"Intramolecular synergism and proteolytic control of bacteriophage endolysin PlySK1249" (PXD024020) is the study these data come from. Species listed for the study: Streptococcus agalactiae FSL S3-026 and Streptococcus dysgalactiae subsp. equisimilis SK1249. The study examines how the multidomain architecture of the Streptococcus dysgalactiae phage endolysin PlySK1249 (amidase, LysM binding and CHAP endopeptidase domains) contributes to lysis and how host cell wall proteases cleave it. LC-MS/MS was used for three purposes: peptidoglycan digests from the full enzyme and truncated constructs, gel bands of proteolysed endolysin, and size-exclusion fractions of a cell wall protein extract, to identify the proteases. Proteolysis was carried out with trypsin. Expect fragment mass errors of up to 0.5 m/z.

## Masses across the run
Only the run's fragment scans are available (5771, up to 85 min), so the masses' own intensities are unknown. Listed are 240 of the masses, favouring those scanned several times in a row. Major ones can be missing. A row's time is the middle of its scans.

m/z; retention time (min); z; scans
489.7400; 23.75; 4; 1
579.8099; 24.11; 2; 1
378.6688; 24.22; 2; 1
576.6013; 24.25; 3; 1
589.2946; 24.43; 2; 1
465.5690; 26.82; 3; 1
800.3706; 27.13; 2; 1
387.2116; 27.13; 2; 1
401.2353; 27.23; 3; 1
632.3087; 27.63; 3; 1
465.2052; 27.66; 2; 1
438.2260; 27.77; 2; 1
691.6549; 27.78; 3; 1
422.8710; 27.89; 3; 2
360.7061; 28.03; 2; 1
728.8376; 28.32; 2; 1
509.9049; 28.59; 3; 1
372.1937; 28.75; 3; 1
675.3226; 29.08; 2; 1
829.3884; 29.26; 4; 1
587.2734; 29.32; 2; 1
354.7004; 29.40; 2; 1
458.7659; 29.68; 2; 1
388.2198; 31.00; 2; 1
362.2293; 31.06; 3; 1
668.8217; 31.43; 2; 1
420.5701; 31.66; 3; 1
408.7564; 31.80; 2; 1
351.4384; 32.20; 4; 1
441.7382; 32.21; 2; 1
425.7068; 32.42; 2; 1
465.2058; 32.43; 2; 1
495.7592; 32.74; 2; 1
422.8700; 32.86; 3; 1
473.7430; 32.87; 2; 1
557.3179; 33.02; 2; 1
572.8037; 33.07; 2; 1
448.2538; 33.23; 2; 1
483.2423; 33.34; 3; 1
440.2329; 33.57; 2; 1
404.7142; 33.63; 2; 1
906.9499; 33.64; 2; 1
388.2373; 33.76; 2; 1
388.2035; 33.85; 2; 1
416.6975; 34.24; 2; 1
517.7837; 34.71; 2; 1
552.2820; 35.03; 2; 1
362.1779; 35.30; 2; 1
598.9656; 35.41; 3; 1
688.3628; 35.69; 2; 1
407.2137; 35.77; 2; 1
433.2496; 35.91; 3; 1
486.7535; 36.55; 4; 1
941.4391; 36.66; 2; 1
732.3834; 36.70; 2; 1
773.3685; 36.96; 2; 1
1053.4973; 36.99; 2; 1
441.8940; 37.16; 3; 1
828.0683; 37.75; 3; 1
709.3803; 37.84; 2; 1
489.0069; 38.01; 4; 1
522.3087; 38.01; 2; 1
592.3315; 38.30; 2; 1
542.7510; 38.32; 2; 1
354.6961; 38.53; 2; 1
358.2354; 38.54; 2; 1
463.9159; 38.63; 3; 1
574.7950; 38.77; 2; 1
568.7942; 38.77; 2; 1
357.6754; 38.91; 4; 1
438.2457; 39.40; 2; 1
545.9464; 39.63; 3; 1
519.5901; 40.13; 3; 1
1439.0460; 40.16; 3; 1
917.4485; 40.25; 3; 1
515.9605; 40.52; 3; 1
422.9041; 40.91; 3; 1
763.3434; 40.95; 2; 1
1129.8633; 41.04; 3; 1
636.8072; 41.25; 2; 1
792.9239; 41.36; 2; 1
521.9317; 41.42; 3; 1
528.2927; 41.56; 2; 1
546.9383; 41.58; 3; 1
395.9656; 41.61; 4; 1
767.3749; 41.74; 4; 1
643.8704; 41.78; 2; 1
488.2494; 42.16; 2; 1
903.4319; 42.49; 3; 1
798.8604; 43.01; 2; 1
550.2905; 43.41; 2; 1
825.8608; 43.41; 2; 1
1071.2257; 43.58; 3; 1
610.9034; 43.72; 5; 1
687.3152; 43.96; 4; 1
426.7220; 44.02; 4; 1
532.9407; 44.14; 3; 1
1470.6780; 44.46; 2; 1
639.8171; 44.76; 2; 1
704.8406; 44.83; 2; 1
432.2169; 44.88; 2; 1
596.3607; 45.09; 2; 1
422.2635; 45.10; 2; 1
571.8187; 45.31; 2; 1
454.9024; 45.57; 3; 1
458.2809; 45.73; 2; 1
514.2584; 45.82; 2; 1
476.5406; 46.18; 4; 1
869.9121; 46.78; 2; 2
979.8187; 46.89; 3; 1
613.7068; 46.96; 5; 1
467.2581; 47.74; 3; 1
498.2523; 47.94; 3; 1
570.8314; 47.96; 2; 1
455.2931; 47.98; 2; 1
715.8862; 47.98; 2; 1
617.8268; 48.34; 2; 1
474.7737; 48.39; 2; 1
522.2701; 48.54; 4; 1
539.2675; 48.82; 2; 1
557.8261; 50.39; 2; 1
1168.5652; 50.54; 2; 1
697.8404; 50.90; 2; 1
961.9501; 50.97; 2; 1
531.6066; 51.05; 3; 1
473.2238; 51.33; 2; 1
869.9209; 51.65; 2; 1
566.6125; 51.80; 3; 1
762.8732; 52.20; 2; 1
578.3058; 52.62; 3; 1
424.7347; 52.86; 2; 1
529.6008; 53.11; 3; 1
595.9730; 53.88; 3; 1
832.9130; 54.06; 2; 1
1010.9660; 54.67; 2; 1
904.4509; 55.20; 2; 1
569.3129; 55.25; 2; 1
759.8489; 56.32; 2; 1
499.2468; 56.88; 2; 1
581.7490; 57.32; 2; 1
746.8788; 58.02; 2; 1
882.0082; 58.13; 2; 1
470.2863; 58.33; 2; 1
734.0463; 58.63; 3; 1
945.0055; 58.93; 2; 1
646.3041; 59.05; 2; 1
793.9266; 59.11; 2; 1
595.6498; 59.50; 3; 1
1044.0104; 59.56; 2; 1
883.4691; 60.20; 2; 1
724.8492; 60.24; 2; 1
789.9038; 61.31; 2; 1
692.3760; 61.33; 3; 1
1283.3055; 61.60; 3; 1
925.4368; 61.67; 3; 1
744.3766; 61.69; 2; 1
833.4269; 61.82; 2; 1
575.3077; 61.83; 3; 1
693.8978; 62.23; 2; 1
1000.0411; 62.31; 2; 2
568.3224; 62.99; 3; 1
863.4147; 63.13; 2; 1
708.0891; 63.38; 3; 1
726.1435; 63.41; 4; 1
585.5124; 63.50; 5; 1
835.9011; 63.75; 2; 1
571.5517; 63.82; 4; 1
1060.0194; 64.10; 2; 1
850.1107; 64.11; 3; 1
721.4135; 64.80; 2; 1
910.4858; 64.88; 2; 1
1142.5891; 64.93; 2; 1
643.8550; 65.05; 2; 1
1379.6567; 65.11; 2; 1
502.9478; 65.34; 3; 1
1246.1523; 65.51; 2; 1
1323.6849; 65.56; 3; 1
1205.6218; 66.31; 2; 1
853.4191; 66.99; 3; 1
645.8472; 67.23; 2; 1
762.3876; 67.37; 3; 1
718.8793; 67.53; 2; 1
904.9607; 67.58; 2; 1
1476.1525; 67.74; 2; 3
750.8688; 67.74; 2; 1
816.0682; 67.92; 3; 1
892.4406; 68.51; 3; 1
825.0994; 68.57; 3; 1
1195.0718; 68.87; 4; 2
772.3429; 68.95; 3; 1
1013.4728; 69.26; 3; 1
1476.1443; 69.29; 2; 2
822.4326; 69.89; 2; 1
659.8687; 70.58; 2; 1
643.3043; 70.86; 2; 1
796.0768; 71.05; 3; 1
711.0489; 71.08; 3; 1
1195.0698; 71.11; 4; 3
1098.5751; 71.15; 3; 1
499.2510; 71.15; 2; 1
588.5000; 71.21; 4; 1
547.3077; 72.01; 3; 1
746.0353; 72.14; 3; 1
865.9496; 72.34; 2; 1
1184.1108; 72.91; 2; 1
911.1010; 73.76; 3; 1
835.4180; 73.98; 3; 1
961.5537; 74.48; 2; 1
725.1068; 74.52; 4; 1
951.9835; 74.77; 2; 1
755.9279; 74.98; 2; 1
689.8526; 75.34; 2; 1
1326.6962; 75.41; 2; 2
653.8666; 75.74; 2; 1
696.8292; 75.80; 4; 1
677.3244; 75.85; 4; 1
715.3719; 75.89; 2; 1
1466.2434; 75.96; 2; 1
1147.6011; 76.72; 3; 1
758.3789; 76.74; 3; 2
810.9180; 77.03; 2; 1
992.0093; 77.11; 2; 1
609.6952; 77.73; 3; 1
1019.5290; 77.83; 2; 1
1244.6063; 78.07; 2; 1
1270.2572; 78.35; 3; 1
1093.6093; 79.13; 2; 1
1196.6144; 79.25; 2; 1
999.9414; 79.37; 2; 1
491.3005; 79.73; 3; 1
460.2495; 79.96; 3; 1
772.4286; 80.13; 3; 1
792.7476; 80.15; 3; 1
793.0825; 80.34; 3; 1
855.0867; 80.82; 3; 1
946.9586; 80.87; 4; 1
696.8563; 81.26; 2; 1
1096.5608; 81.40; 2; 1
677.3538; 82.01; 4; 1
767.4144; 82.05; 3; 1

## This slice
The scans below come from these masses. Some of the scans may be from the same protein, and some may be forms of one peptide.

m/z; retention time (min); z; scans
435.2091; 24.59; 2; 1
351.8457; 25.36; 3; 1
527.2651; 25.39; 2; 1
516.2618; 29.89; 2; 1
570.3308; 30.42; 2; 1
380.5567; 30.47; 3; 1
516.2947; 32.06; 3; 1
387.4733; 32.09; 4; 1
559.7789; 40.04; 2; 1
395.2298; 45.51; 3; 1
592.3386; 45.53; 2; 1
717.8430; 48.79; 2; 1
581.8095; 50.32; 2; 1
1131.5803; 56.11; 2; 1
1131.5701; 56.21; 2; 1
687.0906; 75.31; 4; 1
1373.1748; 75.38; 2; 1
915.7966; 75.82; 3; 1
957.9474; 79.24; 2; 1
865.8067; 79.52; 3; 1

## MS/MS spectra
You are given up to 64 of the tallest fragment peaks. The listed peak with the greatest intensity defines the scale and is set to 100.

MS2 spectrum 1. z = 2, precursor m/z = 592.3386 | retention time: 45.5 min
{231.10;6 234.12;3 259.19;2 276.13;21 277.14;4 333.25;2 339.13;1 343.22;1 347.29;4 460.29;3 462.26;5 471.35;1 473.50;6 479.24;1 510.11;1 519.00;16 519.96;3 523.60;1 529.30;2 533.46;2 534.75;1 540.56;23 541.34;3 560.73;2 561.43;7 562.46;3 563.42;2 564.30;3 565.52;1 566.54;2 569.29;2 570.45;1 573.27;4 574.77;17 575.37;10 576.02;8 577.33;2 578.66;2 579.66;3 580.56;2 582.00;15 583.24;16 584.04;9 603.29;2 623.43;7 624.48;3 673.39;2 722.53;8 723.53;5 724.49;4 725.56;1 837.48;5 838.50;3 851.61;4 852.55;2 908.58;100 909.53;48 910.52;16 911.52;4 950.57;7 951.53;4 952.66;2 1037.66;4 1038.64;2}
Marked peaks: y2 +SK 234.12; y3 +L 347.29; y4 +I 460.29; y5 +Y 623.43; y6 +V 722.53; y7 +E 851.61; y8 +G 908.58; y9++ +K 519.00; b2 +FK 276.13; b4 +GE 462.26; b5 +V 561.43; b7 +YI 837.48; b8 +L 950.57; b9 +S 1037.66; parent-H2O++ 583.24; b5 iso1 562.46; y5 iso1 624.48; b7 iso1 838.50; y7 iso1 852.55; y8 iso1 909.53; b8 iso1 951.53; b9 iso1 1038.64
Candidate: FKGEVYILSK
Assignment confidence: firm
Alternatives: none close
Source protein: Elongation factor Tu (tuf, Q8E645)

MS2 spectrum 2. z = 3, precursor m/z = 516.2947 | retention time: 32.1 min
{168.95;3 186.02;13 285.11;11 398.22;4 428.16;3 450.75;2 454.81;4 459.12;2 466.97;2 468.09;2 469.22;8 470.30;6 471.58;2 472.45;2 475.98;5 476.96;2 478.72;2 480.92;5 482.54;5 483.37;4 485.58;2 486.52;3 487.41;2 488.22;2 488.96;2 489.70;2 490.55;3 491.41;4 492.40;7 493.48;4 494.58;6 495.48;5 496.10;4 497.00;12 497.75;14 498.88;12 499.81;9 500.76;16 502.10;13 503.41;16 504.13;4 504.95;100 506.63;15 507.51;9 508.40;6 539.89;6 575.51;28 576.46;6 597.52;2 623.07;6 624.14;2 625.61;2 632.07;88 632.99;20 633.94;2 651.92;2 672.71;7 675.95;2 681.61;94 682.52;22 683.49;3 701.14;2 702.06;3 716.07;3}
Marked peaks: y10++ 539.89; y11++ +A 575.51; y12++ +L 632.07; y13++ +V 681.61; b2 +GQ 186.02; b3 +V 285.11; b4 +L 398.22; b5 +A 469.22
Candidate: GQVLAKPGSINPHTK
Assignment confidence: tentative
Alternatives: GQVIAKPGSINPHTK [tentative]
I/L variants: identical fragment masses.
Source protein: Elongation factor Tu (tuf, Q8E645)

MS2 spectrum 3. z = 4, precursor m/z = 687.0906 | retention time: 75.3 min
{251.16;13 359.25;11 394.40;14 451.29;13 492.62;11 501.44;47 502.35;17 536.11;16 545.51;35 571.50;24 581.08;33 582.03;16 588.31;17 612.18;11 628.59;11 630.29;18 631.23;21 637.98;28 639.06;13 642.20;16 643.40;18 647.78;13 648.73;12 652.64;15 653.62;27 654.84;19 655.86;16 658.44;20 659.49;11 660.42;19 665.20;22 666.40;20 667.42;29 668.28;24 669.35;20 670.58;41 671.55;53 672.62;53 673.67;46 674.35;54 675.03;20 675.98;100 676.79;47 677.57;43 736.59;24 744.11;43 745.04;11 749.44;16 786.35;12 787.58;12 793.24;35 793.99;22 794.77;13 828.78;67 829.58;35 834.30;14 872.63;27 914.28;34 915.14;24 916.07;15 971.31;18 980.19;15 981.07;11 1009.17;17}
Marked peaks: y4 501.44; y7 +GPM 786.35; y10++ +STD 545.51; y14++ 736.59; y19++ 980.19; b3 +NMI 359.25; b6 +TGA 588.31; b13++ 637.98; b15++ +LV 744.11; b18++ +VAS 872.63; b21++ +TDG 1009.17; y15++ or b16++ 793.24; y16++ or b17++ 828.78; y18++ or b19-H2O++ 914.28; y4 iso1 502.35
Candidate: NMITGAAQMDGAILVVASTDGPMPQTR
Assignment confidence: firm
Alternatives: none close
Source protein: Elongation factor Tu (tuf, Q8E645)

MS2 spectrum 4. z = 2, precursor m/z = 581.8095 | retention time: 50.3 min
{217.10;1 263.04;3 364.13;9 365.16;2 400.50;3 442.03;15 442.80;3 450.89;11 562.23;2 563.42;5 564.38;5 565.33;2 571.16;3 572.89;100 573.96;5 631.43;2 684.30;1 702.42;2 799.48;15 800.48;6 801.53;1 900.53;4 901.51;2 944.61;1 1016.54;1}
Marked peaks: y8 799.48; y8++ 400.50; y9 +T 900.53; y9++ 450.89; b2 +FD 263.04; b3 +T 364.13; b10 1016.54; y9-H2O++ 442.03; b6-H2O 571.16; parent-H2O++ 572.89; b3 iso1 365.16; y8 iso1 800.48; y9 iso1 901.51
Candidate: FDTPAGNVTLK
Assignment confidence: firm
Alternatives: none close
Source protein: DUF3862 domain-containing protein (QP229_09545, A0A2Z5WAW8)

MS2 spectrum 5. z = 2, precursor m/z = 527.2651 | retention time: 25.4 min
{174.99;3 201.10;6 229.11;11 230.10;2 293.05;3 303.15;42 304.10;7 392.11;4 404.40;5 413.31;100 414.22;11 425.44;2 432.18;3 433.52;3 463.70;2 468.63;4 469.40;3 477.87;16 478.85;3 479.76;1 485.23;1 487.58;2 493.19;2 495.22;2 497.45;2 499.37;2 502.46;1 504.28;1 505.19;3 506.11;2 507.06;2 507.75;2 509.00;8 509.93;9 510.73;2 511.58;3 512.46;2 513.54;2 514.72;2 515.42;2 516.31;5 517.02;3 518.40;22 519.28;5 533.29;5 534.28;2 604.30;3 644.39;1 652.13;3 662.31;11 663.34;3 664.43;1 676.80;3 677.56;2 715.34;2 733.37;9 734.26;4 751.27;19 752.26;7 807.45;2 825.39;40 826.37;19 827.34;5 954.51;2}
Marked peaks: y1 +R 174.99; y2 +K 303.15; y3 +E 432.18; y4 +T 533.29; y5 +E 662.31; y6 +Y 825.39; y6++ 413.31; y7++ +E 477.87; b2 +VE 229.11; b3 +Y 392.11; b6 +ETE 751.27; y4-NH3 516.31; b5-H2O 604.30; b6-H2O 733.37; a2 201.10; parent-H2O++ 518.40; y4 iso1 534.28; y5 iso1 663.34; b6-H2O iso1 734.26; b6 iso1 752.26; y6 iso1 826.37
Candidate: VEYETEKR
Assignment confidence: firm
Alternatives: none close
Source protein: Elongation factor Tu (tuf, Q8E645)

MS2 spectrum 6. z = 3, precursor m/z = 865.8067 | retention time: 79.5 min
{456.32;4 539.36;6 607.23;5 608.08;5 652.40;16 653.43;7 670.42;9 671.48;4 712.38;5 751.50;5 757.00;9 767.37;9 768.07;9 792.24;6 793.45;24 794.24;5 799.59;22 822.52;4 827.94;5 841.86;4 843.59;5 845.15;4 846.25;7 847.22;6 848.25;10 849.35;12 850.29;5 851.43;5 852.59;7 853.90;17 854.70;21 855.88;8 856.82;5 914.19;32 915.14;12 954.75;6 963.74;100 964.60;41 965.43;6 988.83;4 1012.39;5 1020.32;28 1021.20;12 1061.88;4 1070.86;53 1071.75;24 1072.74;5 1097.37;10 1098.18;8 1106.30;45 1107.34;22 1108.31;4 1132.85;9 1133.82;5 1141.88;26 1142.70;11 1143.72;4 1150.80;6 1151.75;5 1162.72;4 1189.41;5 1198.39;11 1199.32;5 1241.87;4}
Marked peaks: y6 712.38; y14++ 757.00; y17++ +NEA 914.19; y18++ +V 963.74; y19++ +I 1020.32; y20++ +T 1070.86; y21++ +A 1106.30; y22++ +A 1141.88; y23++ +L 1198.39; y24++ +S 1241.87; b5 456.32; b7 +TI 670.42; b6-H2O 539.36; b7-H2O 652.40; b8-H2O 751.50; b7-H2O iso1 653.43; b7 iso1 671.48
Candidate: LSLAATIVNEANANSPFGIIIHSDK
Assignment confidence: good
Alternatives: none close
Source protein: DUF1694 domain-containing protein (C4618_05215, A0A7G7IBM7)

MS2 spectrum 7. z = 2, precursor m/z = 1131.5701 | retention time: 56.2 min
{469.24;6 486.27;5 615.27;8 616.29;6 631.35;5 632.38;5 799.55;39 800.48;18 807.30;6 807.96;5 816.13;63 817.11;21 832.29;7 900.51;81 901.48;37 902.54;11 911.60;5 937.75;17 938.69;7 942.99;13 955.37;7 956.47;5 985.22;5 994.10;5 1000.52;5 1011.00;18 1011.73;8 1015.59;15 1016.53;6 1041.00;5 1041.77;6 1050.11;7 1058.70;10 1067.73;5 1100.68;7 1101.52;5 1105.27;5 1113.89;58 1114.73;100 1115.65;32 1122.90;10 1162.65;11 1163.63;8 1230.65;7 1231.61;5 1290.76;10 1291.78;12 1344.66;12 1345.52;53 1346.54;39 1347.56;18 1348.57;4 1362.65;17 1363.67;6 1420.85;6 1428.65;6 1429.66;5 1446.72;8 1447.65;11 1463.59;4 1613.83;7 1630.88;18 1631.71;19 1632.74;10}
Relative to scan 4, this peptide measures about 1099.52 Da heavier. The peaks in common include scan 4's y8 and y9. Moved by the same mass: that scan's b2 to 1362.65 (b12 here), b3 to 1463.59 (b13 here).
Marked peaks: y6 631.35; y8 +PA 799.55; y9 +T 900.51; y10 +D 1015.59; y11 +F 1162.65; y12 +K 1290.76; y15 +PNE 1630.88; y15++ 816.13; y18++ +GGE 937.75; y19++ +F 1011.00; y20++ +L 1067.73; b6 632.38; b10 1100.68; b12 +FD 1362.65; b13 +T 1463.59; b5-NH3 486.27; b6-NH3 615.27; b9-NH3 955.37; b11-NH3 1230.65; b12-H2O 1344.66; b13-NH3 1446.72; b20++ or y20-H2O++ 1058.70; parent-H2O++ 1122.90; y8 iso1 800.48; y9 iso1 901.48; b9-NH3 iso1 956.47; y10 iso1 1016.53; b10 iso1 1101.52; y11 iso1 1163.63; b11-NH3 iso1 1231.61; b12 iso1 1363.67
Candidate: QLFGGEPNEKFDTPAGNVTLK
Assignment confidence: firm
Alternatives: none close
Source protein: DUF3862 domain-containing protein (QP229_09545, A0A2Z5WAW8)

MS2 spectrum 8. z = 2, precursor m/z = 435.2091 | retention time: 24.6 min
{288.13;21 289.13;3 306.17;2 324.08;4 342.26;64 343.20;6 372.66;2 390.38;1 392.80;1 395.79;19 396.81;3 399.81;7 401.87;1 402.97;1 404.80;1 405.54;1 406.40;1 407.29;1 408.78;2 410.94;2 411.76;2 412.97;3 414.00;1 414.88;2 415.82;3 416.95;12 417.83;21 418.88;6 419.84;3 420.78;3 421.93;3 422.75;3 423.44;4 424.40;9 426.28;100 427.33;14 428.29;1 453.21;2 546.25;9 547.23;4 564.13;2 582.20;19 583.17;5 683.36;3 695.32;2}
Marked peaks: y2 +LR 288.13; y4 +EE 546.25; y5 +H 683.36; y5++ 342.26; b3 +ADH 324.08; b4 +E 453.21; b5 +E 582.20; b3-H2O 306.17; b5-H2O 564.13; parent-H2O++ 426.28; y4 iso1 547.23; b5 iso1 583.17
Candidate: ADHEELR
Assignment confidence: firm
Alternatives: none close
Source protein: DUF3862 domain-containing protein (QP229_09545, A0A2Z5WAW8)

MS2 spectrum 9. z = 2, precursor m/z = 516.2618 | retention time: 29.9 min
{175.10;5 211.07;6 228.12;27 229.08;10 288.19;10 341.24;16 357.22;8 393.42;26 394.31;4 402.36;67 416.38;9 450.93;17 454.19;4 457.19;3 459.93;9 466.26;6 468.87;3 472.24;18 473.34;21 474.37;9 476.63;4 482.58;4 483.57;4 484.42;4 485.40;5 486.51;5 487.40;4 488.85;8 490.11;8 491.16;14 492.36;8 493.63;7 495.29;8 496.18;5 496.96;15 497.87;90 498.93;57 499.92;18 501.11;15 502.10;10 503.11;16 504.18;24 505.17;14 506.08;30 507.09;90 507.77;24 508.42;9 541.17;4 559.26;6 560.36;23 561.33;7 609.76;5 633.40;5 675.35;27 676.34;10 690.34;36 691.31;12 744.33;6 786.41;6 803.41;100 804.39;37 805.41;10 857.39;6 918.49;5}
Marked peaks: no ion series assigned
Candidate: not identified

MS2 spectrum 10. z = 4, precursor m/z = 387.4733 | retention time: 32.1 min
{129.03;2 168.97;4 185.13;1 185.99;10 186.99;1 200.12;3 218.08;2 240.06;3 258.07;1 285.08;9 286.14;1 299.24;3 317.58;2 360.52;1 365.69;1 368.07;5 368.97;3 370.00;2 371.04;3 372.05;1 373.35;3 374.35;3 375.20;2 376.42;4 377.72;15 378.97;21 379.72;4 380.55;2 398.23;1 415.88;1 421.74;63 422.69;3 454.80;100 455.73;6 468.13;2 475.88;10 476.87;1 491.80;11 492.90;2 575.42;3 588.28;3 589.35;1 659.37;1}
Marked peaks: y9++ 475.88; y11++ +AK 575.42; y12+++ +L 421.74; y13+++ +V 454.80; b2 +GQ 185.99; b3 +V 285.08; b8++ 376.42; b2-NH3 168.97
Candidate: GQVLAKPGSINPHTK
Assignment confidence: tentative
Alternatives: GQVIAKPGSINPHTK [tentative]
I/L variants: identical fragment masses.
Source protein: Elongation factor Tu (tuf, Q8E645)

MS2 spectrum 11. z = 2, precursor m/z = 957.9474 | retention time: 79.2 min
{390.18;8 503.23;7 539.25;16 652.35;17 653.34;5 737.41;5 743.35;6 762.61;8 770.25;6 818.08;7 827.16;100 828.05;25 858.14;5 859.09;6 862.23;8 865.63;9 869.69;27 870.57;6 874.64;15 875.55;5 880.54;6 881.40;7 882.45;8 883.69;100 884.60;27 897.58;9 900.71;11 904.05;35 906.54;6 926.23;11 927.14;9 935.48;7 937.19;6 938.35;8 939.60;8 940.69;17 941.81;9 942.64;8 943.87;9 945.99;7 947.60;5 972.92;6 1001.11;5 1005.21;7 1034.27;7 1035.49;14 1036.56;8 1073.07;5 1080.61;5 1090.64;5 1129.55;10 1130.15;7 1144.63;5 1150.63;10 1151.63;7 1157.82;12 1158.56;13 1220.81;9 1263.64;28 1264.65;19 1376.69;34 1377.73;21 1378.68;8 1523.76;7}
Marked peaks: y4 539.25; y5 +I 652.35; y7 +DI 880.54; b7 743.35; b8 +Y 906.54; b9 +E 1035.49; b10 +D 1150.63; b11 +I 1263.64; b12 +I 1376.69; b13 +M[Oxidation] 1523.76; b14++ +E 827.16; b15++ +L 883.69; y5 iso1 653.34; b9 iso1 1036.56; b10 iso1 1151.63; b11 iso1 1264.65; b12 iso1 1377.73
Candidate: ALEGDEKYEDIIM[Oxidation]ELM
Assignment confidence: good
Alternatives: none close
Source protein: Elongation factor Tu (tuf, Q8E645)

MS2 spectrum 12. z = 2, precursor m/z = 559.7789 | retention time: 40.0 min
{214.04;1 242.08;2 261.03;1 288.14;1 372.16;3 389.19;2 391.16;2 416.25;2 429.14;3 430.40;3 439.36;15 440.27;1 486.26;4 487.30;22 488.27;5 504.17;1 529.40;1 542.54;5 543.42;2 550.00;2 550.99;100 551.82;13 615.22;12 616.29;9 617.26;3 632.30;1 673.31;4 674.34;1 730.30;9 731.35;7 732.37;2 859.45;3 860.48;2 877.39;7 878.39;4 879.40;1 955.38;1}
Compared with scan 7, the neutral mass is about 1143.58 Da lighter. Shared peaks include that scan's b6. Moved by the same mass, divided by the ion's charge: that scan's y15 to 487.30 (y4 here), y19++ to 439.36 (y8++ here).
Marked peaks: y4 487.30; y5 +E 616.29; y6 +G 673.31; y7 +G 730.30; y8 +F 877.39; y8++ 439.36; b2 +QL 242.08; b3 +F 389.19; b6 +GGE 632.30; y8-H2O 859.45; b4-NH3 429.14; b5-NH3 486.26; b6-NH3 615.22; parent-H2O++ 550.99; y4 iso1 488.27; y5 iso1 617.26; y6 iso1 674.34; y8-H2O iso1 860.48; y8 iso1 878.39
Candidate: QLFGGEPNEK
Assignment confidence: good
Alternatives: none close
Source protein: DUF3862 domain-containing protein (QP229_09545, A0A2Z5WAW8)

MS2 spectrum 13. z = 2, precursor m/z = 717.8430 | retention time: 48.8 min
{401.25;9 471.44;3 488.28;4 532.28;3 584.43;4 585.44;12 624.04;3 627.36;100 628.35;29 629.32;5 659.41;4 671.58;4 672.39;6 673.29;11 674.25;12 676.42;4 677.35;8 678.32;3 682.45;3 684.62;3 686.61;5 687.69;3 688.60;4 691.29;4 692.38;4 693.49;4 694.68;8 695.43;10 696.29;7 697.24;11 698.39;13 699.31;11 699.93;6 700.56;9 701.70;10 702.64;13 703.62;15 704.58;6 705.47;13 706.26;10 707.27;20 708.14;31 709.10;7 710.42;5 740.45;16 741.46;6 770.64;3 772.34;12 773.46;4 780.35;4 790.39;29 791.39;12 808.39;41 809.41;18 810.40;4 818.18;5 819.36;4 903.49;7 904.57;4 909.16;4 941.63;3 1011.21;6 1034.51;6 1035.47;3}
Marked peaks: y3 +PER 401.25; y5 +PE 627.36; y6 +I 740.45; y7 +Y 903.49; b5 532.28; b6 +Y 695.43; b7 +I 808.39; b9 +PE 1034.51; b6-H2O 677.35; b7-H2O 790.39; y5 iso1 628.35; b6-H2O iso1 678.32; y6 iso1 741.46; b7-H2O iso1 791.39; b7 iso1 809.41; y7 iso1 904.57; b9 iso1 1035.47
Candidate: STVDEYIPEPER
Assignment confidence: firm
Alternatives: none close
Source protein: Elongation factor Tu (tuf, Q8E645)

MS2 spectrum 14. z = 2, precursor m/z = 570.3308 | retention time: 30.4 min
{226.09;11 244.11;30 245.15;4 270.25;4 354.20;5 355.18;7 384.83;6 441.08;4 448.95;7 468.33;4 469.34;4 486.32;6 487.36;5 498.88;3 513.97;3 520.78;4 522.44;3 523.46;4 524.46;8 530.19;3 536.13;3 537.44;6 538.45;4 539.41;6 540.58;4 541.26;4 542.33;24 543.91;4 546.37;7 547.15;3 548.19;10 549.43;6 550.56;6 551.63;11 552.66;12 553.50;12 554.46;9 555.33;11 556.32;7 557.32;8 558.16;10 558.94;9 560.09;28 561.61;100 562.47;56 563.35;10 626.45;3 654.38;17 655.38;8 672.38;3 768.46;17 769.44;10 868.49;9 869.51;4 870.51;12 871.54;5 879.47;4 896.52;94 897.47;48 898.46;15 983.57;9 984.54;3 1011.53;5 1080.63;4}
Marked peaks: y2 +PK 244.11; y4 +NQ 486.32; y6 +SV 672.38; y8 +PT 870.51; y9 +L 983.57; b2 +RL 270.25; b4 +PT 468.33; b5 +S 555.33; b6 +V 654.38; b7 +N 768.46; b8 +Q 896.52; y2-H2O 226.09; y3-H2O 354.20; y3-NH3 355.18; y4-NH3 469.34; b5-H2O 537.44; b8-NH3 879.47; a6 626.45; a8 868.49; parent-H2O++ 561.61; b7 iso1 769.44; y8 iso1 871.54; b8 iso1 897.47; y9 iso1 984.54
Candidate: RLPTSVNQPK
Assignment confidence: firm
Alternatives: none close
Source protein: Elongation factor Tu (tuf, Q8E645)

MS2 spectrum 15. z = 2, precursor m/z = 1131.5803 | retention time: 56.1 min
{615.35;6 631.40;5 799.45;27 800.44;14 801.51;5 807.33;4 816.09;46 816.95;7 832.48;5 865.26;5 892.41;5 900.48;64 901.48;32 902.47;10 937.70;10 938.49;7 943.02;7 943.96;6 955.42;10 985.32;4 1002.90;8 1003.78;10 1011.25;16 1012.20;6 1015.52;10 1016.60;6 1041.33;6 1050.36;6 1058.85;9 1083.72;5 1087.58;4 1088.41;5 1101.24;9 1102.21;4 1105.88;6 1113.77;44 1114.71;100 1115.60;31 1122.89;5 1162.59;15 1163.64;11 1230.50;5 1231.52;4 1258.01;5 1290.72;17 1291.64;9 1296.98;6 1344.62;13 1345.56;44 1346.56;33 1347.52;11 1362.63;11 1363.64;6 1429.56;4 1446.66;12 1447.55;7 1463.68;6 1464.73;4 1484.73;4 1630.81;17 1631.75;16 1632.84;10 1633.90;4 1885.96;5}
Same precursor as scan 7 and at about the same time. The peaks in common include scan 7's y9, y10, y11, y12, y15, y15++, y18++ and y19++.
Marked peaks: y6 631.40; y8 +PA 799.45; y9 +T 900.48; y10 +D 1015.52; y11 +F 1162.59; y12 +K 1290.72; y15 +PNE 1630.81; y15++ 816.09; y18++ +GGE 937.70; y19++ +F 1011.25; b12 1362.63; b13 +T 1463.68; b15 +PA 1631.75; b6-NH3 615.35; b9-NH3 955.42; b11-NH3 1230.50; b12-H2O 1344.62; b12-NH3 1345.56; b13-NH3 1446.66; y8 iso1 800.44; y9 iso1 901.48; y10 iso1 1016.60; y11 iso1 1163.64; b11-NH3 iso1 1231.52; y12 iso1 1291.64; b12-NH3 iso1 1346.56; b12 iso1 1363.64; b13-NH3 iso1 1447.55; b13 iso1 1464.73; b15 iso1 1632.84
Candidate: QLFGGEPNEKFDTPAGNVTLK
Assignment confidence: firm
Alternatives: none close
Source protein: DUF3862 domain-containing protein (QP229_09545, A0A2Z5WAW8)

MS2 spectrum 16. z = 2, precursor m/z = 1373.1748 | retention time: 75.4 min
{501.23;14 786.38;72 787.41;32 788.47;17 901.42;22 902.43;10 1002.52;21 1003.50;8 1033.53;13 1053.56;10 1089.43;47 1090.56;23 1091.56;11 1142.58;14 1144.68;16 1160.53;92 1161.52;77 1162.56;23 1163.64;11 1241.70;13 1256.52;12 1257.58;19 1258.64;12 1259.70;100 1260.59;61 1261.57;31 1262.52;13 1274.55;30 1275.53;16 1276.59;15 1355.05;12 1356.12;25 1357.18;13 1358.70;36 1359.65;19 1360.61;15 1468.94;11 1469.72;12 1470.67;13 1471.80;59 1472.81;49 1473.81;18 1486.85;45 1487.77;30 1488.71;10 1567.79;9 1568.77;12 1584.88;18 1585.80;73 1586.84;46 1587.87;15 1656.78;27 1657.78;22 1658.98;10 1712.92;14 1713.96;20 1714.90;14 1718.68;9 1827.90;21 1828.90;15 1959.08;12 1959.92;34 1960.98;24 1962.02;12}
Marked peaks: y4 501.23; y7 +GPM 786.38; y9 +TD 1002.52; y10 +S 1089.43; y11 +A 1160.53; y12 +V 1259.70; y13 +V 1358.70; y14 +L 1471.80; y15 +I 1584.88; y17 +GA 1712.92; y18 +D 1827.90; y19 +M 1959.08; b10 1033.53; b13 +GAI 1274.55; b15 +LV 1486.85; b16 +V 1585.80; b17 +A 1656.78; b20 +STD 1959.92; y11-H2O 1142.58; b13-H2O 1256.52; b13-NH3 1257.58; b15-NH3 1469.72; b16-NH3 1568.77; y8 or b9-NH3 901.42; y12-H2O or y25-H2O++ 1241.70; b16-H2O or y15-NH3 1567.79; y9 iso1 1003.50; b13-NH3 iso1 1258.64; y12 iso1 1260.59; b13 iso1 1275.53; y13 iso1 1359.65; b15-NH3 iso1 1470.67; y14 iso1 1472.81; b15 iso1 1487.77; b16 iso1 1586.84; b17 iso1 1657.78; y18 iso1 1828.90; b20 iso1 1960.98
Candidate: NMITGAAQMDGAILVVASTDGPMPQTR
Assignment confidence: firm
Alternatives: none close
Source protein: Elongation factor Tu (tuf, Q8E645)

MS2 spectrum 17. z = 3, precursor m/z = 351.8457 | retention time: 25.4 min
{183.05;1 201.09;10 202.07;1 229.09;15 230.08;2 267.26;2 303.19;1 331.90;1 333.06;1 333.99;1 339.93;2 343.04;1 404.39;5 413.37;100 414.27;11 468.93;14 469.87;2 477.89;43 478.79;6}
The same neutral mass as scan 5, in a different charge state and at about the same time. Shared peaks include that scan's b2, y6++ and y7++.
Marked peaks: y4++ 267.26; y6++ +YE 413.37; y7++ +E 477.89; b2 +VE 229.09; y6-H2O++ 404.39; y7-H2O++ 468.93; a2 201.09
Candidate: VEYETEKR
Assignment confidence: firm
Alternatives: none close
Source protein: Elongation factor Tu (tuf, Q8E645)

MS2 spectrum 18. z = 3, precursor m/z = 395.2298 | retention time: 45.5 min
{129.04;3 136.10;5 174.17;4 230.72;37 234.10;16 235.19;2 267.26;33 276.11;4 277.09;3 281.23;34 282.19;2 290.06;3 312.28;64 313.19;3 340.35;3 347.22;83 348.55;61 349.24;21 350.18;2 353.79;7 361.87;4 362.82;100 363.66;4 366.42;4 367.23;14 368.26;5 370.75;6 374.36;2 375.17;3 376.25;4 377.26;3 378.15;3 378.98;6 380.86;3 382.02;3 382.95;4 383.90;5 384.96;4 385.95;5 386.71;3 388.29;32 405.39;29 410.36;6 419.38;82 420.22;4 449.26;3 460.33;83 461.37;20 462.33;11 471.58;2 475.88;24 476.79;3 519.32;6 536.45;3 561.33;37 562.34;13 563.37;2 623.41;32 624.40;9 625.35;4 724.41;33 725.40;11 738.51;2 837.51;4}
Same neutral mass as scan 1, in a different charge state and at about the same time. Shared peaks include that scan's b2, b5, b7, y2, y3, y4 and y5.
Marked peaks: y2 +SK 234.10; y3 +L 347.22; y4 +I 460.33; y4++ 230.72; y5 +Y 623.41; y5++ 312.28; y6++ +V 361.87; b2 +FK 276.11; b5 +GEV 561.33; b5++ 281.23; b6 +Y 724.41; b6++ 362.82; b7 +I 837.51; b7++ 419.38; b8++ +L 475.88; Y immonium 136.10; y4 iso1 461.37; b5 iso1 562.34; y5 iso1 624.40; b6 iso1 725.40
Candidate: FKGEVYILSK
Assignment confidence: firm
Alternatives: none close
Source protein: Elongation factor Tu (tuf, Q8E645)

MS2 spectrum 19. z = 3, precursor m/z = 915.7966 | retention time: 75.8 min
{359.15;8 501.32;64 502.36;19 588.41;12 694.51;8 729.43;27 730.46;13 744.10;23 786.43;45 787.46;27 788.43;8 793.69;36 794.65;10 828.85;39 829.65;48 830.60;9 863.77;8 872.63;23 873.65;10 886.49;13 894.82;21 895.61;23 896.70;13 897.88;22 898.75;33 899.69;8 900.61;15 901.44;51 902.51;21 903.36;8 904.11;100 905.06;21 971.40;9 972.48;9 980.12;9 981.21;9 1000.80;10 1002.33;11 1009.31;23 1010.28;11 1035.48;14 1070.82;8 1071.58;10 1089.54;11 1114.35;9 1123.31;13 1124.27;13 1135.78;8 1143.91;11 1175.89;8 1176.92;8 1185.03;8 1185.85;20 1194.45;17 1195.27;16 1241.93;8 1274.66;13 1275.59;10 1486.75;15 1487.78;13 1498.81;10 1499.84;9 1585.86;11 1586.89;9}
The same neutral mass as scan 16, in a different charge state and at about the same time. Shared peaks include scan 16's b13, b15, b16, y4, y7 and y10.
Marked peaks: y4 501.32; y6 +PM 729.43; y7 +G 786.43; y8 +D 901.44; y10 +ST 1089.54; y19++ 980.12; y23++ 1143.91; y24++ +T 1194.45; b3 +NMI 359.15; b6 +TGA 588.41; b13 1274.66; b14++ +L 694.51; b15 +V 1486.75; b15++ 744.10; b16 +V 1585.86; b16++ 793.69; b18++ +AS 872.63; b21++ +TDG 1009.31; b23++ +PM 1123.31; y21-H2O++ 1070.82; y25-H2O++ 1241.93; b17++ or y16++ 828.85; y4 iso1 502.36; y6 iso1 730.46; y8 iso1 902.51; b13 iso1 1275.59; b15 iso1 1487.78; b16 iso1 1586.89
Candidate: NMITGAAQMDGAILVVASTDGPMPQTR
Assignment confidence: good
Alternatives: none close
Source protein: Elongation factor Tu (tuf, Q8E645)

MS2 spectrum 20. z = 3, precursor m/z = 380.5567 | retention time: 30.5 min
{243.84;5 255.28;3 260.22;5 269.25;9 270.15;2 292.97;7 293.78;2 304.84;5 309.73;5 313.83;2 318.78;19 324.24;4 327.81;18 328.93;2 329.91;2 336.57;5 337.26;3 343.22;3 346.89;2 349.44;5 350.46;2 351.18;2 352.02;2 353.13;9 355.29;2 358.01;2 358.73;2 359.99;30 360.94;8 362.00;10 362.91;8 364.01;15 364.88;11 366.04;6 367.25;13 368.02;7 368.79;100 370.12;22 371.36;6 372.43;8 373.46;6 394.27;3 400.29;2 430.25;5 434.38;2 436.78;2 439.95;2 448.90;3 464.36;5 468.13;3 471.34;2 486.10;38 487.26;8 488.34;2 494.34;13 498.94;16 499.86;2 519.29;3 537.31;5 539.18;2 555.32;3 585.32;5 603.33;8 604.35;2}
Marked peaks: y4 486.10; y5 +V 585.32; b3 +RLP 367.25; b5 +TS 555.32; b5-H2O++ 269.25; b6-H2O++ 318.78; b6++ or y6-H2O++ 327.81; y4 iso1 487.26
Candidate: RLPTSVNQPK
Assignment confidence: firm
Alternatives: none close
Source protein: Elongation factor Tu (tuf, Q8E645)

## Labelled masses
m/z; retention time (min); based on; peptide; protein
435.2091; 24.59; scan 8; ADHEELR; DUF3862 domain-containing protein (A0A2Z5WAW8)
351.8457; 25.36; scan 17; VEYETEKR; tuf
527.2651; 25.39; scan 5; VEYETEKR; tuf
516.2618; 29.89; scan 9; unassigned; -
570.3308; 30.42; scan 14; RLPTSVNQPK; tuf
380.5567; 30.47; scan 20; RLPTSVNQPK; tuf
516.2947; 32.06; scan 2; GQVLAKPGSINPHTK (I or L uncertain); tuf
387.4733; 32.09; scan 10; GQVLAKPGSINPHTK (I or L uncertain); tuf
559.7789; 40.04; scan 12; QLFGGEPNEK; DUF3862 domain-containing protein (A0A2Z5WAW8)
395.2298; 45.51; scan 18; FKGEVYILSK; tuf
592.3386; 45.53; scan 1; FKGEVYILSK; tuf
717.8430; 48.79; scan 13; STVDEYIPEPER; tuf
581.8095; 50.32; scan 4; FDTPAGNVTLK; DUF3862 domain-containing protein (A0A2Z5WAW8)
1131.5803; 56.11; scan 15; QLFGGEPNEKFDTPAGNVTLK; DUF3862 domain-containing protein (A0A2Z5WAW8)
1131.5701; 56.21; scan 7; QLFGGEPNEKFDTPAGNVTLK; DUF3862 domain-containing protein (A0A2Z5WAW8)
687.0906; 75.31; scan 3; NMITGAAQMDGAILVVASTDGPMPQTR; tuf
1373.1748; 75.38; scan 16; NMITGAAQMDGAILVVASTDGPMPQTR; tuf
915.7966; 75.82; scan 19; NMITGAAQMDGAILVVASTDGPMPQTR; tuf
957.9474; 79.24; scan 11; ALEGDEKYEDIIM[Oxidation]ELM; tuf
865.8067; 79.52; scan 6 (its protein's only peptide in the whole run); LSLAATIVNEANANSPFGIIIHSDK; DUF1694 domain-containing protein (A0A7G7IBM7) (rests on one peptide)

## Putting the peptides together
- Scans 1, 2, 3, 5, 10, 11, 13, 14, 16, 17, 18, 19 and 20: 7 peptides of Elongation factor Tu (tuf, Q8E645). These scans cover residues 39-48, 71-78, 94-120, 181-208 and 294-318 of its 398 residues.
- Scans 4, 7, 8, 12 and 15: 4 peptides of DUF3862 domain-containing protein (QP229_09545, A0A2Z5WAW8). These scans cover residues 46-52 and 78-98 of its 207 residues.